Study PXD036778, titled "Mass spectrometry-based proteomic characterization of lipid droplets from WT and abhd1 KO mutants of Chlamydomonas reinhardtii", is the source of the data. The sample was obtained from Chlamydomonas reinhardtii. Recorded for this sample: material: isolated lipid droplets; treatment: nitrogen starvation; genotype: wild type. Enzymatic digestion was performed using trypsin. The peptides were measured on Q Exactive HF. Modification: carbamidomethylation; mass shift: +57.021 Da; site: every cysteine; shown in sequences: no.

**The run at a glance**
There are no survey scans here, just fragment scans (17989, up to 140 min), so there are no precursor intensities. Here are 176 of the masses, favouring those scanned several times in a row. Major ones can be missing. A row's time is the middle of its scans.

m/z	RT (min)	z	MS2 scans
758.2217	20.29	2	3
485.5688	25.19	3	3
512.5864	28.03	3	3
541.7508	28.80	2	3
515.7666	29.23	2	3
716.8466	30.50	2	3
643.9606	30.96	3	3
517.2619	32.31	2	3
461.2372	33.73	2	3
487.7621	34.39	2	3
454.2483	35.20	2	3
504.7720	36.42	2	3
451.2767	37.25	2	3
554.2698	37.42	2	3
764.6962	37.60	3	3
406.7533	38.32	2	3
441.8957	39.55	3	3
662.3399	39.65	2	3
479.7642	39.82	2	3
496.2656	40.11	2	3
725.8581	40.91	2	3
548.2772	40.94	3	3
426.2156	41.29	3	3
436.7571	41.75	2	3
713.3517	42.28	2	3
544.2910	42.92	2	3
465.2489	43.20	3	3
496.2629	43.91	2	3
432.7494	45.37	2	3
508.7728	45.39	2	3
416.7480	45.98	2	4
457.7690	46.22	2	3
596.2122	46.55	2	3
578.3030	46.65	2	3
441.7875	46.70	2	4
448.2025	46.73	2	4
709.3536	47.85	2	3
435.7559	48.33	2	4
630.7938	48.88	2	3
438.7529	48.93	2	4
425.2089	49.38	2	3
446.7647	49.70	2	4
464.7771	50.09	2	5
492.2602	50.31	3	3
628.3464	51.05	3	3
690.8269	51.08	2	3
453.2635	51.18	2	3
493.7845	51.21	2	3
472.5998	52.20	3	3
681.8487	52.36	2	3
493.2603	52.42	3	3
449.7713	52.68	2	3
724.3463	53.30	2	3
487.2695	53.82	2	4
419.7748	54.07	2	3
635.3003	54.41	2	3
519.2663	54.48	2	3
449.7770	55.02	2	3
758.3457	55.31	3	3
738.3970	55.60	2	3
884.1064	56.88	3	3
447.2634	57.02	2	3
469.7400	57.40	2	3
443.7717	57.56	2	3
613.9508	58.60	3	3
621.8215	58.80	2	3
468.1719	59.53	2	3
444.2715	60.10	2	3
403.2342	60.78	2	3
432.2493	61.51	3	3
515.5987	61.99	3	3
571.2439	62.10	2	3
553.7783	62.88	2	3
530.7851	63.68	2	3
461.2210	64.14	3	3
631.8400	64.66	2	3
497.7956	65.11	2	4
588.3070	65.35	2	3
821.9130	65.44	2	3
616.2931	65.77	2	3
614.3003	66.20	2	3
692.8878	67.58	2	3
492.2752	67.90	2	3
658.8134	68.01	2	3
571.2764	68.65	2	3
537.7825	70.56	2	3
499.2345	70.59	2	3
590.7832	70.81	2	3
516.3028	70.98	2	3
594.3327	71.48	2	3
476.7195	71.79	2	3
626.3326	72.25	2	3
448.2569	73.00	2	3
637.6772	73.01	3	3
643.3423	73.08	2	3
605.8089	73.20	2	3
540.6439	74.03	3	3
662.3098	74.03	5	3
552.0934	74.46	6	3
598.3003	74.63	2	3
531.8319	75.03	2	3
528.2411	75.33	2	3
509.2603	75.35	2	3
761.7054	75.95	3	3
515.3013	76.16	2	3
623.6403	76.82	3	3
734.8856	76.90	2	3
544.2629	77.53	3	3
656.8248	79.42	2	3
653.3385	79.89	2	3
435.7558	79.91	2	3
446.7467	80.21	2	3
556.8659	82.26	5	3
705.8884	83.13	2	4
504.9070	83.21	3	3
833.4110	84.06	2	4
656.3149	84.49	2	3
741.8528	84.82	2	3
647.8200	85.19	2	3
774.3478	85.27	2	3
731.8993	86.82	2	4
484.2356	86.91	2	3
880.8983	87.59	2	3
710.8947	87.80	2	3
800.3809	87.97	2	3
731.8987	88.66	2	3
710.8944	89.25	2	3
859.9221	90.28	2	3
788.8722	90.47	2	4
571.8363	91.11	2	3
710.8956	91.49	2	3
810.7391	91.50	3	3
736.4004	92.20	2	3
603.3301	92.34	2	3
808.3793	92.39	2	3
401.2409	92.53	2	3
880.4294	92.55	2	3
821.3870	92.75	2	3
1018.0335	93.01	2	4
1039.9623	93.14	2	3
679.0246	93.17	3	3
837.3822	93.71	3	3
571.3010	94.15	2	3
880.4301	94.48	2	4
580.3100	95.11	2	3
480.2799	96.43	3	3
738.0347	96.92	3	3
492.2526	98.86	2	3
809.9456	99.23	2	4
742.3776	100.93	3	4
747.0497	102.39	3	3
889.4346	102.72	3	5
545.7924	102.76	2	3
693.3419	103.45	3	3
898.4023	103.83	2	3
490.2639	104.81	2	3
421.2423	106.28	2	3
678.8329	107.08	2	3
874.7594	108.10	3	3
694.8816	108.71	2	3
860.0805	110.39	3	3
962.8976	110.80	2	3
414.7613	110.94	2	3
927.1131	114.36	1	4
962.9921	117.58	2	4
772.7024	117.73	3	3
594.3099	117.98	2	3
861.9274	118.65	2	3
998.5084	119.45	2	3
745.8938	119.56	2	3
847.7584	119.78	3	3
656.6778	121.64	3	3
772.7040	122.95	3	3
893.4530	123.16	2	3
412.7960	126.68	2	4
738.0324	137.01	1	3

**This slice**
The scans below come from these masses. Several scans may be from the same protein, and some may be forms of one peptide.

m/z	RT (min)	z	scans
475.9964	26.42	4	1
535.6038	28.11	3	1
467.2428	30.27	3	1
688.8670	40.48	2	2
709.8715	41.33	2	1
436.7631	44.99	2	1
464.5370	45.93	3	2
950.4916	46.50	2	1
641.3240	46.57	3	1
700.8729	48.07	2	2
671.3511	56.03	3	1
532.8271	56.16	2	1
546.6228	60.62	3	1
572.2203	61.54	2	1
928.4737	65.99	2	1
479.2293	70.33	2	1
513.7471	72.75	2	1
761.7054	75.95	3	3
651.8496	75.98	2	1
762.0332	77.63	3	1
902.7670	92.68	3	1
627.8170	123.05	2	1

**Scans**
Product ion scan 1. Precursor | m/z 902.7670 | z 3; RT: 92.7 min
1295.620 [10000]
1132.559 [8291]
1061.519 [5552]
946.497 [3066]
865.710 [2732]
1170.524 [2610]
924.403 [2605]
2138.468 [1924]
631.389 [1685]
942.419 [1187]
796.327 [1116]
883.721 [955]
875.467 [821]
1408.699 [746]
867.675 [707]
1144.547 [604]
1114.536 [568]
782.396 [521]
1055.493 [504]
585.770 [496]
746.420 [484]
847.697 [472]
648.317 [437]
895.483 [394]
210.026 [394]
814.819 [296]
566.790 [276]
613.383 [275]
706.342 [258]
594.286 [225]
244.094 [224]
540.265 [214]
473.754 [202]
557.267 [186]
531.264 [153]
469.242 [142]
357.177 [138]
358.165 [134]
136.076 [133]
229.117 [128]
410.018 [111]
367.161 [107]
Matched peaks:
m/z 631.389: y5
m/z 746.420: y6
m/z 875.467: y7
m/z 946.497: y8
m/z 473.754: y8²⁺
m/z 1061.519: y9
m/z 531.264: y9²⁺
m/z 1132.559: y10
m/z 566.790: y10²⁺
m/z 1295.620: y11
m/z 648.317: y11²⁺
m/z 1408.699: y12
m/z 942.419: b9
m/z 1055.493: b10
m/z 1170.524: b11
m/z 585.770: b11²⁺
m/z 706.342: b13²⁺
m/z 613.383: y5-H2O
m/z 1114.536: y10-H2O
m/z 367.161: b4-H2O
m/z 924.403: b9-H2O
m/z 229.117: int ID
m/z 244.094: int DQ
m/z 357.177: int IDQ
m/z 136.076: Y immonium
Candidate sequences:
1) EGPTKDNAEIDQLYADAEDQRLSK [fairly confident, 90%]
Source protein: Glycerol-3-phosphate acyltransferase (CHLRE_06g273250v5, H9CTH0)

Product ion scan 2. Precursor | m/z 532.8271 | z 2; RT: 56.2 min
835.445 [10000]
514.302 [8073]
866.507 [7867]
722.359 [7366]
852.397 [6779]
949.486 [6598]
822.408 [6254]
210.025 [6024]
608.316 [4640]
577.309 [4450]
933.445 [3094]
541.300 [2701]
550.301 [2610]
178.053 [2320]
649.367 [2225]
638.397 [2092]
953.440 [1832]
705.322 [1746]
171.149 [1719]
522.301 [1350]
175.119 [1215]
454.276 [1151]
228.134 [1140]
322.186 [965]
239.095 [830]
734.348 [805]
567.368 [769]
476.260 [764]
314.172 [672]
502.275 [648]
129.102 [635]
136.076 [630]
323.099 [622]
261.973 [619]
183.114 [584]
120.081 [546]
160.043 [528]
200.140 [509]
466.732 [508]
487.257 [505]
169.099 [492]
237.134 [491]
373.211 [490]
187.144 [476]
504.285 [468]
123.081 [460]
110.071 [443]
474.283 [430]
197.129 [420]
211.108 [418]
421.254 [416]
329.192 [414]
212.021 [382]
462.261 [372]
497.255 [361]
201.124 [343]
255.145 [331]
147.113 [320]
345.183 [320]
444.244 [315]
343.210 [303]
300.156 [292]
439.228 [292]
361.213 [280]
Matched peaks:
m/z 147.113: y1
m/z 454.276: y4
m/z 567.368: y5
m/z 638.397: y6
m/z 866.507: y8
m/z 314.172: b3
m/z 129.102: y1-H2O
m/z 200.140: y2-H2O
m/z 201.124: y2-NH3
m/z 474.283: y9-H2O²⁺
m/z 171.149: a2
m/z 110.071: H immonium
Candidate sequences:
1) VVDLALHVAK [fairly confident, 90%]
Source protein: Glyceraldehyde-3-phosphate dehydrogenase, cytosolic (GAPC, P49644)

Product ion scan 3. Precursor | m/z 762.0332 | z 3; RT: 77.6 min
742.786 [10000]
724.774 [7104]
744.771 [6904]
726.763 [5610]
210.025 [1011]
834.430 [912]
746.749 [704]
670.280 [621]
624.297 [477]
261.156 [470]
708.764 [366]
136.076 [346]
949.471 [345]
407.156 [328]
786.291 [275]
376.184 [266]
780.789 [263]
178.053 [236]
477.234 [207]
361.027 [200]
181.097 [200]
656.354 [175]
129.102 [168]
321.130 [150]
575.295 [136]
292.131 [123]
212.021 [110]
Matched peaks:
m/z 261.156: y2
m/z 376.184: y3
m/z 477.234: y4
m/z 624.297: y5
m/z 834.430: y7
m/z 949.471: y8
m/z 292.131: b2
m/z 407.156: b3
m/z 129.102: y1-H2O
m/z 136.076: Y immonium
Candidate sequences:
1) YQDFVKPGSANQDPIFTN(deam)NK [fairly confident, 85%]
2) YQDFVKPGSANQDPIFTNN(deam)K [doubtful, 5%]
Source protein: Chlorophyll a-b binding protein, chloroplastic (LhcI-1, Q75VZ0)

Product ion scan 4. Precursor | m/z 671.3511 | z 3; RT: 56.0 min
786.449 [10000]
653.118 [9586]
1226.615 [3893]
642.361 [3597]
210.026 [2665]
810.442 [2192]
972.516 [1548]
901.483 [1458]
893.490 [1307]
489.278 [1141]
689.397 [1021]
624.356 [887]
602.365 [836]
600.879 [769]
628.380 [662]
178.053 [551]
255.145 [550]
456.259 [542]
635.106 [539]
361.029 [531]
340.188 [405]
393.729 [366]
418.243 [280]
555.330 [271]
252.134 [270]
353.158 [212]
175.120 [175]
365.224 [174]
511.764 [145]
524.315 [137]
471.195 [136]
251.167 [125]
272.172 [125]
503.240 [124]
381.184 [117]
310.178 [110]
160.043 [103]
Matched peaks:
m/z 175.120: y1
m/z 418.243: y4
m/z 489.278: y5
m/z 602.365: y6
m/z 689.397: y7
m/z 786.449: y8
m/z 393.729: y8²⁺
m/z 901.483: y9
m/z 972.516: y10
m/z 456.259: b4
m/z 555.330: b5
m/z 642.361: b6
m/z 1226.615: b12
m/z 893.490: b9-H2O
m/z 511.764: b10-H2O²⁺
Candidate sequences:
1) RVAEVSPATEADPSIAAATR [confident, 99%]
Source protein: Uncharacterized protein (CHLRE_03g145507v5, A8J311)

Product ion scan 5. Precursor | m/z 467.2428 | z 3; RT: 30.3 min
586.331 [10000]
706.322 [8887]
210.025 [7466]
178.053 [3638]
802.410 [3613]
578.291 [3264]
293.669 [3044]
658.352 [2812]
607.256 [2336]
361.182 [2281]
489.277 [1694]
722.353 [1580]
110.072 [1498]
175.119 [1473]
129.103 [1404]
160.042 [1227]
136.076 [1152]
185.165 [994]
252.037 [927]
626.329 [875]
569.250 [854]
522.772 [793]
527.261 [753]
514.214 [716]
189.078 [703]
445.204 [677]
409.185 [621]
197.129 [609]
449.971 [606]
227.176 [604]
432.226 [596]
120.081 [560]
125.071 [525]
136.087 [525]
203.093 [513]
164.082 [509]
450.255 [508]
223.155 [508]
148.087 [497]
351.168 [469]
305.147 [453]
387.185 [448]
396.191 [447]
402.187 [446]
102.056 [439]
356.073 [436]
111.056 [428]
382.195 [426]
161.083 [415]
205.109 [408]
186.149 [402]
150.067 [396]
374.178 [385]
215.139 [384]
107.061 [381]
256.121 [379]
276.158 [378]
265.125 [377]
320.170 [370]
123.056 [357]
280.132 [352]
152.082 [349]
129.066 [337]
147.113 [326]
Matched peaks:
m/z 175.119: y1
m/z 361.182: y3
m/z 489.277: y4
m/z 586.331: y5
m/z 293.669: y5²⁺
m/z 802.410: y7
m/z 522.772: y9²⁺
m/z 129.066: b2
m/z 578.291: y10-NH3²⁺
m/z 111.056: b2-H2O
m/z 102.056: E immonium
Candidate sequences:
1) AGVQIETDPKADR [confident, 99%]
Source protein: E1 ubiquitin-activating enzyme (CHLRE_09g386400v5, A8J1C1)

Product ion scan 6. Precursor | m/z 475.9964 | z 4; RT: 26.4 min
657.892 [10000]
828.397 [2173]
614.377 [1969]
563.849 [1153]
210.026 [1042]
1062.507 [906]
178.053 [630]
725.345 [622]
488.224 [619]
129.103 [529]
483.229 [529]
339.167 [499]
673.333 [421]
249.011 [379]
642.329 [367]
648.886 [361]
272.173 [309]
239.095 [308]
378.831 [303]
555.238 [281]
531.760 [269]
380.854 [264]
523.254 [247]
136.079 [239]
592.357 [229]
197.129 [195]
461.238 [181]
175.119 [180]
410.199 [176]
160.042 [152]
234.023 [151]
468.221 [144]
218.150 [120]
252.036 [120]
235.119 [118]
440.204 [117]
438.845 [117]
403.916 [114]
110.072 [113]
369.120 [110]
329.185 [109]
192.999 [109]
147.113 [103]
Matched peaks:
m/z 175.119: y1
m/z 272.173: y2
m/z 642.329: y6
m/z 828.397: y8
m/z 483.229: y9²⁺
m/z 1062.507: y10
m/z 531.760: y10²⁺
m/z 673.333: y13²⁺
m/z 339.167: b3-H2O
m/z 410.199: b4-H2O
m/z 329.185: a3
m/z 110.072: H immonium
Candidate sequences:
1) QIDAKPSVPHGEGGQQPR [fairly confident, 90%]
Source protein: RRM domain-containing protein (CHLRE_12g560300v5, A0A2K3D5I3)

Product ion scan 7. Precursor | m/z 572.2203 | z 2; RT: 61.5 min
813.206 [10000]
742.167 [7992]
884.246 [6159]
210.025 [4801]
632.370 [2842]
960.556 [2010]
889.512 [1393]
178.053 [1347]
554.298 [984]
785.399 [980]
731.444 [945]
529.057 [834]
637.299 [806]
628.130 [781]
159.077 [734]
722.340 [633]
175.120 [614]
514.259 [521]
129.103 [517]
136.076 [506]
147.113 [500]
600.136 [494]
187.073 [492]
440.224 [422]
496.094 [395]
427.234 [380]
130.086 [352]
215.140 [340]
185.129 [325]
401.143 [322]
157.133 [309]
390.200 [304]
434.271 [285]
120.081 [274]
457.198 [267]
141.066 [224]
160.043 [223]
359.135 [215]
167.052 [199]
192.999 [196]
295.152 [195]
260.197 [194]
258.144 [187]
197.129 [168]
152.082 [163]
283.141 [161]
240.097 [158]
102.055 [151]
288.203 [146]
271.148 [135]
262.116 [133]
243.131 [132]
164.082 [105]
Matched peaks: nothing assigned
Candidate sequences: unidentified

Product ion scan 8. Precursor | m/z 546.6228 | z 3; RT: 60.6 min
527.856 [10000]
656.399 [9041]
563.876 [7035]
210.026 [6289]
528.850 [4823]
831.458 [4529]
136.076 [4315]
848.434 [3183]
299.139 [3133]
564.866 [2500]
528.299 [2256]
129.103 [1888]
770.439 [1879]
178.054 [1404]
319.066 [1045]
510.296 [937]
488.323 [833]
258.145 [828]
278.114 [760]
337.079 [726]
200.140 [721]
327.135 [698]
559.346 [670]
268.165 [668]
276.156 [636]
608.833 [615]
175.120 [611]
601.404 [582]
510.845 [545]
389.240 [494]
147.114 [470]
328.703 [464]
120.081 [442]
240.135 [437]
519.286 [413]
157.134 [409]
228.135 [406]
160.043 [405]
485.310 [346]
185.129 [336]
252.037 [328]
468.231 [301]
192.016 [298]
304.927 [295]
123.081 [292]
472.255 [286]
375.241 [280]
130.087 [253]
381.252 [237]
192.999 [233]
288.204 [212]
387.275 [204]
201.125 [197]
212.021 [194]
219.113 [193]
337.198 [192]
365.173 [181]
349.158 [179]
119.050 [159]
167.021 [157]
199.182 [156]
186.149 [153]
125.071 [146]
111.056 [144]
Matched peaks:
m/z 147.114: y1
m/z 276.156: y2
m/z 389.240: y3
m/z 559.346: y5
m/z 656.399: y6
m/z 328.703: y6²⁺
m/z 770.439: y7
m/z 327.135: b2
m/z 129.103: y1-H2O
m/z 130.087: y1-NH3
m/z 258.145: y2-H2O
m/z 299.139: a2
m/z 268.165: int PGL
m/z 381.252: int PGLI
m/z 510.296: int PGLIE
m/z 136.076: Y immonium
Candidate sequences:
1) YYNLGEKNPGLIEK [confident, 99%]
Source protein: Glycerol-3-phosphate acyltransferase (CHLRE_06g273250v5, H9CTH0)

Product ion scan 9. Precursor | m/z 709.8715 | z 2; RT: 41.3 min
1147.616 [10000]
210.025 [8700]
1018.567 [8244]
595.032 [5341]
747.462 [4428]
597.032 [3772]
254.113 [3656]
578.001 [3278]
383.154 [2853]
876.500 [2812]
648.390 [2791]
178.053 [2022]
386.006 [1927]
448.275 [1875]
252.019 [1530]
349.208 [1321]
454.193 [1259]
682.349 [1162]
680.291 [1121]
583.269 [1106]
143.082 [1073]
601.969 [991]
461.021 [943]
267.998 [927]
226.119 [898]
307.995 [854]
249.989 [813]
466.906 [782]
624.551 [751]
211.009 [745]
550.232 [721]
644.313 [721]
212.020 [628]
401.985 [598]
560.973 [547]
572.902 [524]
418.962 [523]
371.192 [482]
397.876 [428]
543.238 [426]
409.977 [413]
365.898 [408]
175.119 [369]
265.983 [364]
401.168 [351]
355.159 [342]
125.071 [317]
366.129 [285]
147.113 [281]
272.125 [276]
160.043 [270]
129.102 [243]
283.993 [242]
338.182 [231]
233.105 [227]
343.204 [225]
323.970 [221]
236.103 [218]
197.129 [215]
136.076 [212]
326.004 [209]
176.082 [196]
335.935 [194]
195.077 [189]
Matched peaks:
m/z 147.113: y1
m/z 349.208: y3
m/z 448.275: y4
m/z 648.390: y6
m/z 747.462: y7
m/z 876.500: y8
m/z 1018.567: y10
m/z 1147.616: y11
m/z 272.125: b2
m/z 401.168: b3
m/z 543.238: b5
m/z 129.102: y1-H2O
m/z 254.113: b2-H2O
m/z 383.154: b3-H2O
m/z 454.193: b4-H2O
m/z 143.082: int AA
m/z 371.192: int AAEV
Candidate sequences:
1) (ac)-TQEAAEVTVVTTK [fairly confident, 90%]
Source protein: Glycosyltransferase subfamily 4-like N-terminal domain-containing protein (CHLRE_12g516550v5, A0A2K3D3T2)

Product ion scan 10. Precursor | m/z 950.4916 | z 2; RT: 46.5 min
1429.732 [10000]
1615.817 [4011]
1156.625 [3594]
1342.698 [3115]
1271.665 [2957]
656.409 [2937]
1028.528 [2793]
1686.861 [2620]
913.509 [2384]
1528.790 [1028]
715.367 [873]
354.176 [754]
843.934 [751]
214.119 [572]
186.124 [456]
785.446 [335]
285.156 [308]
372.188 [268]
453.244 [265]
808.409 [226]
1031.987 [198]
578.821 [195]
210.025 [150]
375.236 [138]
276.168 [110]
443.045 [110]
Matched peaks:
m/z 276.168: y2
m/z 375.236: y3
m/z 656.409: y6
m/z 785.446: y7
m/z 913.509: y8
m/z 1028.528: y9
m/z 1156.625: y10
m/z 578.821: y10²⁺
m/z 1271.665: y11
m/z 1342.698: y12
m/z 1429.732: y13
m/z 715.367: y13²⁺
m/z 1528.790: y14
m/z 1615.817: y15
m/z 808.409: y15²⁺
m/z 1686.861: y16
m/z 843.934: y16²⁺
m/z 214.119: b2
m/z 285.156: b3
m/z 372.188: b4
m/z 354.176: b4-H2O
m/z 453.244: b5-H2O
m/z 186.124: a2
Candidate sequences:
1) NVASVSADKDQEPALVTR [confident, 99%]
Source protein: Glycerol-3-phosphate acyltransferase (CHLRE_06g273250v5, H9CTH0)

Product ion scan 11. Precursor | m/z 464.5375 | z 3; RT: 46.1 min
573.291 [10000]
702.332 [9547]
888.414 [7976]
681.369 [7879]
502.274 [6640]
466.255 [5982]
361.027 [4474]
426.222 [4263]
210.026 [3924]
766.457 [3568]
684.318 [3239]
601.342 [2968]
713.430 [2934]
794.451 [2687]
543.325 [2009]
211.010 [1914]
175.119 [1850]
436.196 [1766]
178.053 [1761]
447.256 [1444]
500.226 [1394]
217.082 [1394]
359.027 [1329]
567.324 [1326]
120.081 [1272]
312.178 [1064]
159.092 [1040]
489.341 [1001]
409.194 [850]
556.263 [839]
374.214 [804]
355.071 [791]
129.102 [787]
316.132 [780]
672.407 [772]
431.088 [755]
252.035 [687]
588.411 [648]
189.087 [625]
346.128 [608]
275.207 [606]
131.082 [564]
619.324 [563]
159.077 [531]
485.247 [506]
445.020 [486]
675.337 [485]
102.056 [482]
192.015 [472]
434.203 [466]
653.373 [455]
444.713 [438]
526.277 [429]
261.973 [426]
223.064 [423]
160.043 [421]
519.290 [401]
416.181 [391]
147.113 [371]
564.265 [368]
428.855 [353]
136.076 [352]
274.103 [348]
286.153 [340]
Matched peaks:
m/z 175.119: y1
m/z 312.178: y2
m/z 426.222: y3
m/z 573.291: y4
m/z 702.332: y5
m/z 888.414: y6
m/z 444.713: y6²⁺
m/z 159.077: b2
m/z 409.194: y3-NH3
m/z 556.263: y4-NH3
m/z 684.318: y5-H2O
m/z 436.196: y6-NH3²⁺
m/z 500.226: y7-H2O²⁺
m/z 131.082: a2
m/z 189.087: int TD-CO
m/z 217.082: int TD
m/z 316.132: int EW
m/z 346.128: int TDE
m/z 102.056: E immonium
m/z 120.081: F immonium
m/z 159.092: W immonium
Candidate sequences:
1) GTTDEWEFNHR [confident, 99%]
Source protein: Carbamoyl phosphate synthase arginine-specific small chain (CHLRE_06g308500v5, A8IMN5)

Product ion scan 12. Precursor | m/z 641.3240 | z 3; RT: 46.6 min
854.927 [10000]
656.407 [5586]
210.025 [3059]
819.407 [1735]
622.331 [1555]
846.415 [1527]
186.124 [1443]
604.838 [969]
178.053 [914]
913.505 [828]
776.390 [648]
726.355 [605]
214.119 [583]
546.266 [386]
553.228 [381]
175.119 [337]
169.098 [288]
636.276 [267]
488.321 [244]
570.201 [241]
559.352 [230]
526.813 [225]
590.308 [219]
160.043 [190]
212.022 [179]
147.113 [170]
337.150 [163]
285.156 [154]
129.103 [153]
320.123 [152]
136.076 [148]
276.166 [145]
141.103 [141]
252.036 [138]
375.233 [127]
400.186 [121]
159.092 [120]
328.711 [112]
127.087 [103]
Relative to scan 10, this peptide measures about 21.98 Da heavier. Shared peaks include scan 10's b2, b3, y2, y3, y6 and y8. Moved by the same mass, divided by the ion's charge: scan 10's y13²⁺ to 726.355, y15²⁺ to 819.407, y16²⁺ to 854.927.
Matched peaks:
m/z 175.119: y1
m/z 276.166: y2
m/z 375.233: y3
m/z 488.321: y4
m/z 559.352: y5
m/z 656.407: y6
m/z 328.711: y6²⁺
m/z 913.505: y8
m/z 726.355: y13²⁺
m/z 819.407: y15²⁺
m/z 854.927: y16²⁺
m/z 214.119: b2
m/z 285.156: b3
m/z 846.415: y16-NH3²⁺
m/z 186.124: a2
m/z 141.103: int PA-CO
m/z 169.098: int PA
Candidate sequences:
1) NVASVSADKDQEPALVTR with a sodium ion in place of a proton (+21.982 Da); the site is not settled [fairly confident, 90%]
Source protein: Glycerol-3-phosphate acyltransferase (CHLRE_06g273250v5, H9CTH0)

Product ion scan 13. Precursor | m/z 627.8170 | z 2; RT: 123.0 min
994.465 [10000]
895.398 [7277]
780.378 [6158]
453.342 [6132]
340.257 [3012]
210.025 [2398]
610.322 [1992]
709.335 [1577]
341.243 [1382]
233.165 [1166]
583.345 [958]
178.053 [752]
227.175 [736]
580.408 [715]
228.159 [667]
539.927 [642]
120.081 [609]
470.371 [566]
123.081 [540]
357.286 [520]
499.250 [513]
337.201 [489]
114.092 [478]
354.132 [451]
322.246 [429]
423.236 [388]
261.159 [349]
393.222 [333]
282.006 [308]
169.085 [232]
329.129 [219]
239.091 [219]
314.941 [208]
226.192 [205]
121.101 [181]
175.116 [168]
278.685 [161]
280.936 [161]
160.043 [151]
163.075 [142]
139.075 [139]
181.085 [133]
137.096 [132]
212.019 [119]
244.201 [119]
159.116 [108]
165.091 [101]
Matched peaks:
m/z 175.116: y1
m/z 709.335: y5
m/z 780.378: y6
m/z 895.398: y7
m/z 994.465: y8
m/z 261.159: b2
m/z 233.165: a2
m/z 120.081: F immonium
Candidate sequences:
1) IFVDAFWNSR [confident, 99%]
Source protein: Glycerol-3-phosphate acyltransferase (CHLRE_06g273250v5, H9CTH0)

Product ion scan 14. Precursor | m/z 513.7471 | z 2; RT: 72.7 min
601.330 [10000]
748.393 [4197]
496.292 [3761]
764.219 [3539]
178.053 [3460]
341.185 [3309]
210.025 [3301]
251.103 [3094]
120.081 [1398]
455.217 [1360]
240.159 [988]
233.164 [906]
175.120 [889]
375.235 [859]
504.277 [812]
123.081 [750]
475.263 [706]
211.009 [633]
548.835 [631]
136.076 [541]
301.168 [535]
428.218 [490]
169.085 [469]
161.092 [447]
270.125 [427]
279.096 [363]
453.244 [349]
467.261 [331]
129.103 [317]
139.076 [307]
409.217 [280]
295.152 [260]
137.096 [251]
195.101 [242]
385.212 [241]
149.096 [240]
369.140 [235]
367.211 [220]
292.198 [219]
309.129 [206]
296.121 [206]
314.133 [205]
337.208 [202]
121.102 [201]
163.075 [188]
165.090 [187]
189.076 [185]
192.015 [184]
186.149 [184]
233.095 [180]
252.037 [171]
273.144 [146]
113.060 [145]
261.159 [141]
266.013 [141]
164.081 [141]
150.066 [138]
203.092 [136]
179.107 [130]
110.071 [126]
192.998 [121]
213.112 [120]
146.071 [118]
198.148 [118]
Matched peaks:
m/z 175.120: y1
m/z 375.235: y3
m/z 504.277: y4
m/z 601.330: y5
m/z 301.168: y5²⁺
m/z 748.393: y6
m/z 279.096: b2
m/z 251.103: a2
m/z 314.133: int PES
m/z 120.081: F immonium
m/z 136.076: Y immonium
Candidate sequences:
1) DYFPESIR [confident, 98%]
Source protein: Uncharacterized protein (CHLRE_07g332550v5, A8IGT6)

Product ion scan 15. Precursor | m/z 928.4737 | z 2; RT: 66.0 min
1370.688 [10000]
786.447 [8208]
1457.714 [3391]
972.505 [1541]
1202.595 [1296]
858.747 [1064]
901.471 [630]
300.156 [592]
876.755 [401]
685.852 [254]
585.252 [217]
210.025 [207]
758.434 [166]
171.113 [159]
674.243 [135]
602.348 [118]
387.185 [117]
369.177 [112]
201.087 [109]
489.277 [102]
Relative to scan 4, the neutral mass is about 156.10 Da lighter. The peaks in common include scan 4's y5, y8, y9 and y10. Moved by the same mass: that scan's b4 to 300.156 (b3 here).
Matched peaks:
m/z 489.277: y5
m/z 786.447: y8
m/z 901.471: y9
m/z 972.505: y10
m/z 1202.595: y12
m/z 1370.688: y14
m/z 685.852: y14²⁺
m/z 1457.714: y15
m/z 171.113: b2
m/z 300.156: b3
m/z 201.087: int AE
m/z 387.185: int AEVS
m/z 585.252: int PATEAD
Candidate sequences:
1) VAEVSPATEADPSIAAATR [confident, 99%]
Source protein: Uncharacterized protein (CHLRE_03g145507v5, A8J311)

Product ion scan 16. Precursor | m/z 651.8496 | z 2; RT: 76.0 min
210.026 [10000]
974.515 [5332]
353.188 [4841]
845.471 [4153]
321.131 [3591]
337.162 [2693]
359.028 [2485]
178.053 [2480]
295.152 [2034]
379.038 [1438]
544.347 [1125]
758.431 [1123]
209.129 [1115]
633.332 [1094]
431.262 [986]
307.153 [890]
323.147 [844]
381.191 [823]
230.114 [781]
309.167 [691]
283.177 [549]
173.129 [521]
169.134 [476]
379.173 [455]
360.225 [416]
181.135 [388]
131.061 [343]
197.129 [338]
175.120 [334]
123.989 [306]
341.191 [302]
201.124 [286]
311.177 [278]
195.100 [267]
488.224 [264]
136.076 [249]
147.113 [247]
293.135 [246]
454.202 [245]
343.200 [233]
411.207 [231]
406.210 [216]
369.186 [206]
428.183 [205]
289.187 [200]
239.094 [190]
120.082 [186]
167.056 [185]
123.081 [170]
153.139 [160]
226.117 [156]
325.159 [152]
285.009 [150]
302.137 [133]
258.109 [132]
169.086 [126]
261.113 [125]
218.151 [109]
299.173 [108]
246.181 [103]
Matched peaks:
m/z 147.113: y1
m/z 246.181: y2
m/z 360.225: y3
m/z 431.262: y4
m/z 544.347: y5
m/z 845.471: y8
m/z 974.515: y9
m/z 230.114: b3
m/z 343.200: y3-NH3
m/z 311.177: b4-H2O
m/z 299.173: int LAN
m/z 302.137: int SDV
Candidate sequences:
1) GATVESDVLANVK [confident, 99%]
Source protein: Uncharacterized protein (CHLRE_03g145507v5, A8J311)

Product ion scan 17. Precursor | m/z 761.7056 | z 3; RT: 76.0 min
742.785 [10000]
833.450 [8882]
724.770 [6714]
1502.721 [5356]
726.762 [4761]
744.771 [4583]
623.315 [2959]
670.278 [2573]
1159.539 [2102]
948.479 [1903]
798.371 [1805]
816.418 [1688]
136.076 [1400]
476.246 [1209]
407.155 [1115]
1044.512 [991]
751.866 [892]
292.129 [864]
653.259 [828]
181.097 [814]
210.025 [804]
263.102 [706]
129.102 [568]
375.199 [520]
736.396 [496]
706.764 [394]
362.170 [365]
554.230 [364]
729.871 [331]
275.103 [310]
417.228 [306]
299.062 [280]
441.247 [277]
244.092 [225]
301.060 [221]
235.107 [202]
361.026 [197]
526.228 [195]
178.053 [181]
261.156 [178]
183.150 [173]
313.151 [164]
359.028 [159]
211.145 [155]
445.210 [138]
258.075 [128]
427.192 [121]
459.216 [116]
Compared with scan 3, the neutral mass is about 0.98 Da lighter. Recurring here: scan 3's b2, b3 and y2. Shifted by that mass: scan 3's y3 to 375.199, y4 to 476.246, y5 to 623.315, y7 to 833.450, y8 to 948.479.
Matched peaks:
m/z 261.156: y2
m/z 375.199: y3
m/z 476.246: y4
m/z 623.315: y5
m/z 736.396: y6
m/z 833.450: y7
m/z 417.228: y7²⁺
m/z 948.479: y8
m/z 1502.721: y14
m/z 751.866: y14²⁺
m/z 292.129: b2
m/z 407.155: b3
m/z 554.230: b4
m/z 129.102: y1-H2O
m/z 459.216: y4-NH3
m/z 816.418: y7-NH3
m/z 275.103: b2-NH3
m/z 526.228: a4
m/z 183.150: int PI-CO
m/z 211.145: int PI
m/z 235.107: int DF-CO
m/z 244.092: int QD
m/z 263.102: int DF
m/z 313.151: int PGSA
m/z 362.170: int DFV
m/z 427.192: int PGSAN
m/z 136.076: Y immonium
Candidate sequences:
1) YQDFVKPGSANQDPIFTNNK [confident, 99%]
Source protein: Chlorophyll a-b binding protein, chloroplastic (LhcI-1, Q75VZ0)

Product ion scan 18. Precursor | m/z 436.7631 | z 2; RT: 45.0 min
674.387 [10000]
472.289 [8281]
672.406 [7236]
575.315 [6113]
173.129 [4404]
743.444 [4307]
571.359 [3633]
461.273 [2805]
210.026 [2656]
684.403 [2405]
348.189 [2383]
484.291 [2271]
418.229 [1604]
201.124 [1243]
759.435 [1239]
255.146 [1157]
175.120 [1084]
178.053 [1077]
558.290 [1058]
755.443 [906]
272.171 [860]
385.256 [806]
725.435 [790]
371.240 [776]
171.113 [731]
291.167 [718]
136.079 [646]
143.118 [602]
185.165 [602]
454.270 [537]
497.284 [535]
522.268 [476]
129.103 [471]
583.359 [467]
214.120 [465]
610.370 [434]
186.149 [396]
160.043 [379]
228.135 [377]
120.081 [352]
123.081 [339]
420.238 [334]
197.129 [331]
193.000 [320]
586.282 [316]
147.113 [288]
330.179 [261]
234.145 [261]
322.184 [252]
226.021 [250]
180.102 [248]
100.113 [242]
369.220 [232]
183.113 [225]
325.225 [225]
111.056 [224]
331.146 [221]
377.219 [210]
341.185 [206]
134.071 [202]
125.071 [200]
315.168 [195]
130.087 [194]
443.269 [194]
Matched peaks: nothing assigned
Candidate sequences: not identified

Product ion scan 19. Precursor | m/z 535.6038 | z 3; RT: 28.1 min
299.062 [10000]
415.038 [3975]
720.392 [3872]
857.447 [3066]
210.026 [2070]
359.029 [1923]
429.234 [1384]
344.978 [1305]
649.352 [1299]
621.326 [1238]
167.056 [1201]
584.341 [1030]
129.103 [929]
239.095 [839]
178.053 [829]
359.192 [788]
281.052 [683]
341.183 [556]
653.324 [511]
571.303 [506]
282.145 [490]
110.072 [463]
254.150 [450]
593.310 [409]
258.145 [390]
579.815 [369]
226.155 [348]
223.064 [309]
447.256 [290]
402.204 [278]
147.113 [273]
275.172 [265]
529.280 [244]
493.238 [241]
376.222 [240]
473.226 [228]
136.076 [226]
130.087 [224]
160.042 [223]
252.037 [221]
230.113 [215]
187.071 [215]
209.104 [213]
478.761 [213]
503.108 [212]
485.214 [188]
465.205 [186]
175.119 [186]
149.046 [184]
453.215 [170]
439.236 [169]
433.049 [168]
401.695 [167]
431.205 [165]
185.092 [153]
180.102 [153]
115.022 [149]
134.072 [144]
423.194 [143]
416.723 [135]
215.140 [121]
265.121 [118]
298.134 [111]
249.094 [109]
Matched peaks:
m/z 147.113: y1
m/z 275.172: y2
m/z 376.222: y3
m/z 447.256: y4
m/z 649.352: y6
m/z 720.392: y7
m/z 857.447: y8
m/z 478.761: y9²⁺
m/z 529.280: y10²⁺
m/z 579.815: y11²⁺
m/z 653.324: y12²⁺
m/z 187.071: b2
m/z 129.103: y1-H2O
m/z 130.087: y1-NH3
m/z 258.145: y2-NH3
m/z 359.192: y3-NH3
m/z 180.102: y3-NH3²⁺
m/z 571.303: y11-NH3²⁺
m/z 621.326: y12-CH4SO²⁺
m/z 282.145: b3-H2O
m/z 110.072: H immonium
Candidate sequences:
1) EGLM(ox)TTVHATTATQK [confident, 99%]
Source protein: Glyceraldehyde-3-phosphate dehydrogenase, cytosolic (GAPC, P49644)

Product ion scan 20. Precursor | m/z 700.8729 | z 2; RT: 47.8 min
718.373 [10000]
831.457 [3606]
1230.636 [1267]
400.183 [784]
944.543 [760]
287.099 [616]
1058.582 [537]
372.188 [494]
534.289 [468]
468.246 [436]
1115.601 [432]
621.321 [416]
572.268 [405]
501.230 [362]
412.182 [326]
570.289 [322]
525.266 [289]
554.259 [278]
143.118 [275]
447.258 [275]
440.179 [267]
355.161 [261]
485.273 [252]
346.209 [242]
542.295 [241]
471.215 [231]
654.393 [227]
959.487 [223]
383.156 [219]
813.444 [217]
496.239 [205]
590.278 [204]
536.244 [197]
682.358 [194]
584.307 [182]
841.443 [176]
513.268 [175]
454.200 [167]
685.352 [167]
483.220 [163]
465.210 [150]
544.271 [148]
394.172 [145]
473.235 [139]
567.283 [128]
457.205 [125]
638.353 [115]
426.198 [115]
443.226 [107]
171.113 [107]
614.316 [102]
Matched peaks:
m/z 346.209: y4
m/z 447.258: y5
m/z 534.289: y6
m/z 621.321: y7
m/z 718.373: y8
m/z 831.457: y9
m/z 944.543: y10
m/z 1058.582: y11
m/z 1115.601: y12
m/z 1230.636: y13
m/z 171.113: b2
m/z 457.205: b5
m/z 570.289: b6
m/z 813.444: y9-H2O
m/z 440.179: b5-NH3
m/z 143.118: a2
m/z 542.295: a6
m/z 287.099: int N(deam)GN
m/z 400.183: int N(deam)GNI
m/z 501.230: int PSSTGA
Candidate sequences:
1) AVN(deam)GNIIPSSTGAAK [confident, 99%]
Source protein: Glyceraldehyde-3-phosphate dehydrogenase, cytosolic (GAPC, P49644)

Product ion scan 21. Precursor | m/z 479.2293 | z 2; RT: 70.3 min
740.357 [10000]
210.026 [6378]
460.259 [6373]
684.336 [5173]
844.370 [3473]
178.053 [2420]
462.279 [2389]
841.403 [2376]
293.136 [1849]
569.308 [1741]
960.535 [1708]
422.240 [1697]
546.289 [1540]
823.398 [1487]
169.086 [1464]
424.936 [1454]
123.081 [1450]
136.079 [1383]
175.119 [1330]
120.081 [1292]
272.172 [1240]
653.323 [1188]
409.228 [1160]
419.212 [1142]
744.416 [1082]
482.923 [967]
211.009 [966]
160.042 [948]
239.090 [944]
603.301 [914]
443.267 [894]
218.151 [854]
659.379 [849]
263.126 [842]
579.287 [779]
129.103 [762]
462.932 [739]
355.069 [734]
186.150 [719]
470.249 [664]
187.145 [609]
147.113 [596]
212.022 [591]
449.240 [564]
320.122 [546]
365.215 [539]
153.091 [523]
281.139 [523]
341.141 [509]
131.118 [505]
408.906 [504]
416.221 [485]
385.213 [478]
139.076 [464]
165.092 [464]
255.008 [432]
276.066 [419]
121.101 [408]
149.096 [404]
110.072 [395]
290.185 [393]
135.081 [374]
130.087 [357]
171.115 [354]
Matched peaks:
m/z 147.113: y1
m/z 218.151: y2
m/z 365.215: y3
m/z 422.240: y4
m/z 569.308: y5
m/z 684.336: y6
m/z 844.370: y7
m/z 129.103: y1-H2O
m/z 130.087: y1-NH3
m/z 120.081: F immonium
Candidate sequences:
1) LCDFGFAK [confident, 99%]
Source protein: Uncharacterized protein (CHLRE_16g657350v5, A8J8I4)

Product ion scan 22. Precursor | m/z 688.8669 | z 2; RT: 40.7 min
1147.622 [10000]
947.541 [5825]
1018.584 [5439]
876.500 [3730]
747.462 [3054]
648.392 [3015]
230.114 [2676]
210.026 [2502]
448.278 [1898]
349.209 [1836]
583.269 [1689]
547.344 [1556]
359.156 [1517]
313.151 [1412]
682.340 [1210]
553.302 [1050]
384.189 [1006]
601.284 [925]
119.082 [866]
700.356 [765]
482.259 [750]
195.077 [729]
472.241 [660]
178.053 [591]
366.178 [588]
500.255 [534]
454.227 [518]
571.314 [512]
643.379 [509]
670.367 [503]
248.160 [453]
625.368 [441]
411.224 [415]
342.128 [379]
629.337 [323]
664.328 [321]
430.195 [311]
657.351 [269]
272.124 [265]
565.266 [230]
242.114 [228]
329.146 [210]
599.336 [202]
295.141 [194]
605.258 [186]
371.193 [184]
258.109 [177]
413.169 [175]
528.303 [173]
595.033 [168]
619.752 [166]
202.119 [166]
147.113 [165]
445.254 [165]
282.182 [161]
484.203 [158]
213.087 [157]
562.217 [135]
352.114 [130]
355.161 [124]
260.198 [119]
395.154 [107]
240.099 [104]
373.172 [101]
Against scan 9, this peptide measures about 42.01 Da lighter. Shared peaks include scan 9's y1, y3, y4, y6, y7, y8, y10 and y11. Moved by the same mass: scan 9's b2 to 230.114, b3 to 359.156.
Matched peaks:
m/z 147.113: y1
m/z 248.160: y2
m/z 349.209: y3
m/z 448.278: y4
m/z 547.344: y5
m/z 648.392: y6
m/z 747.462: y7
m/z 876.500: y8
m/z 947.541: y9
m/z 1018.584: y10
m/z 1147.622: y11
m/z 230.114: b2
m/z 359.156: b3
m/z 430.195: b4
m/z 629.337: y12-H2O²⁺
m/z 213.087: b2-NH3
m/z 342.128: b3-NH3
m/z 413.169: b4-NH3
m/z 484.203: b5-NH3
m/z 202.119: a2
m/z 240.099: int QE-H2O
m/z 258.109: int QE
m/z 272.124: int EAA
m/z 329.146: int QEA
m/z 371.193: int AAEV
Candidate sequences:
1) TQEAAEVTVVTTK [confident, 99%]
Source protein: Glycosyltransferase subfamily 4-like N-terminal domain-containing protein (CHLRE_12g516550v5, A0A2K3D3T2)

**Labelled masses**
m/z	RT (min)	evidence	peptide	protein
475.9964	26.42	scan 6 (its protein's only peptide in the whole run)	QIDAKPSVPHGEGGQQPR	RRM domain-containing protein (A0A2K3D5I3) (rests on one peptide)
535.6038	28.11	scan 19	EGLM(ox)TTVHATTATQK	GAPC
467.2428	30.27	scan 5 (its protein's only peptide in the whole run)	AGVQIETDPKADR	E1 ubiquitin-activating enzyme (A8J1C1) (rests on one peptide)
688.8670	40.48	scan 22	TQEAAEVTVVTTK	Glycosyltransferase subfamily 4-like N-terminal domain-containing protein (A0A2K3D3T2)
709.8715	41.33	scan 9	(ac)-TQEAAEVTVVTTK	Glycosyltransferase subfamily 4-like N-terminal domain-containing protein (A0A2K3D3T2)
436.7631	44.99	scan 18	unknown	-
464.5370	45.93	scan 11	GTTDEWEFNHR	Carbamoyl phosphate synthase arginine-specific small chain (A8IMN5)
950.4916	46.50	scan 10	NVASVSADKDQEPALVTR	Glycerol-3-phosphate acyltransferase (H9CTH0)
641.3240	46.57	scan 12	NVASVSADKDQEPALVTR + a sodium ion in place of a proton (+21.982 Da) (site open)	Glycerol-3-phosphate acyltransferase (H9CTH0)
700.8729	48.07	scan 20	AVN(deam)GNIIPSSTGAAK	GAPC
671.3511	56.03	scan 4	RVAEVSPATEADPSIAAATR	Uncharacterized protein (A8J311)
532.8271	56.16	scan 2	VVDLALHVAK	GAPC
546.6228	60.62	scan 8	YYNLGEKNPGLIEK	Glycerol-3-phosphate acyltransferase (H9CTH0)
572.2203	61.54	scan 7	unknown	-
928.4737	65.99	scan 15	VAEVSPATEADPSIAAATR	Uncharacterized protein (A8J311)
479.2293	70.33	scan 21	LCDFGFAK	Uncharacterized protein (A8J8I4)
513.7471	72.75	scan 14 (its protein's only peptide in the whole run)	DYFPESIR	Uncharacterized protein (A8IGT6) (rests on one peptide)
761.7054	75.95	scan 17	YQDFVKPGSANQDPIFTNNK	LhcI-1
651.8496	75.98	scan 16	GATVESDVLANVK	Uncharacterized protein (A8J311)
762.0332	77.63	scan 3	YQDFVKPGSANQDPIFTN(deam)NK (site uncertain)	LhcI-1
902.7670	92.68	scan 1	EGPTKDNAEIDQLYADAEDQRLSK	Glycerol-3-phosphate acyltransferase (H9CTH0)
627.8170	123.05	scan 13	IFVDAFWNSR	Glycerol-3-phosphate acyltransferase (H9CTH0)

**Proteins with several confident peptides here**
- Scans 1, 8, 10, 12 and 13: 4 peptides of Glycerol-3-phosphate acyltransferase (CHLRE_06g273250v5, H9CTH0). These scans cover residues 30-71, 311-320 and 383-396 of its 456 residues.
- Scans 2, 19 and 20: 3 peptides of Glyceraldehyde-3-phosphate dehydrogenase, cytosolic (GAPC, P49644). These scans cover residues 174-188, 203-217 and 326-335 of its 341 residues.
- Scans 4, 15 and 16: 3 peptides of Uncharacterized protein (CHLRE_03g145507v5, A8J311). These scans cover residues 109-121 and 224-243 of its 261 residues.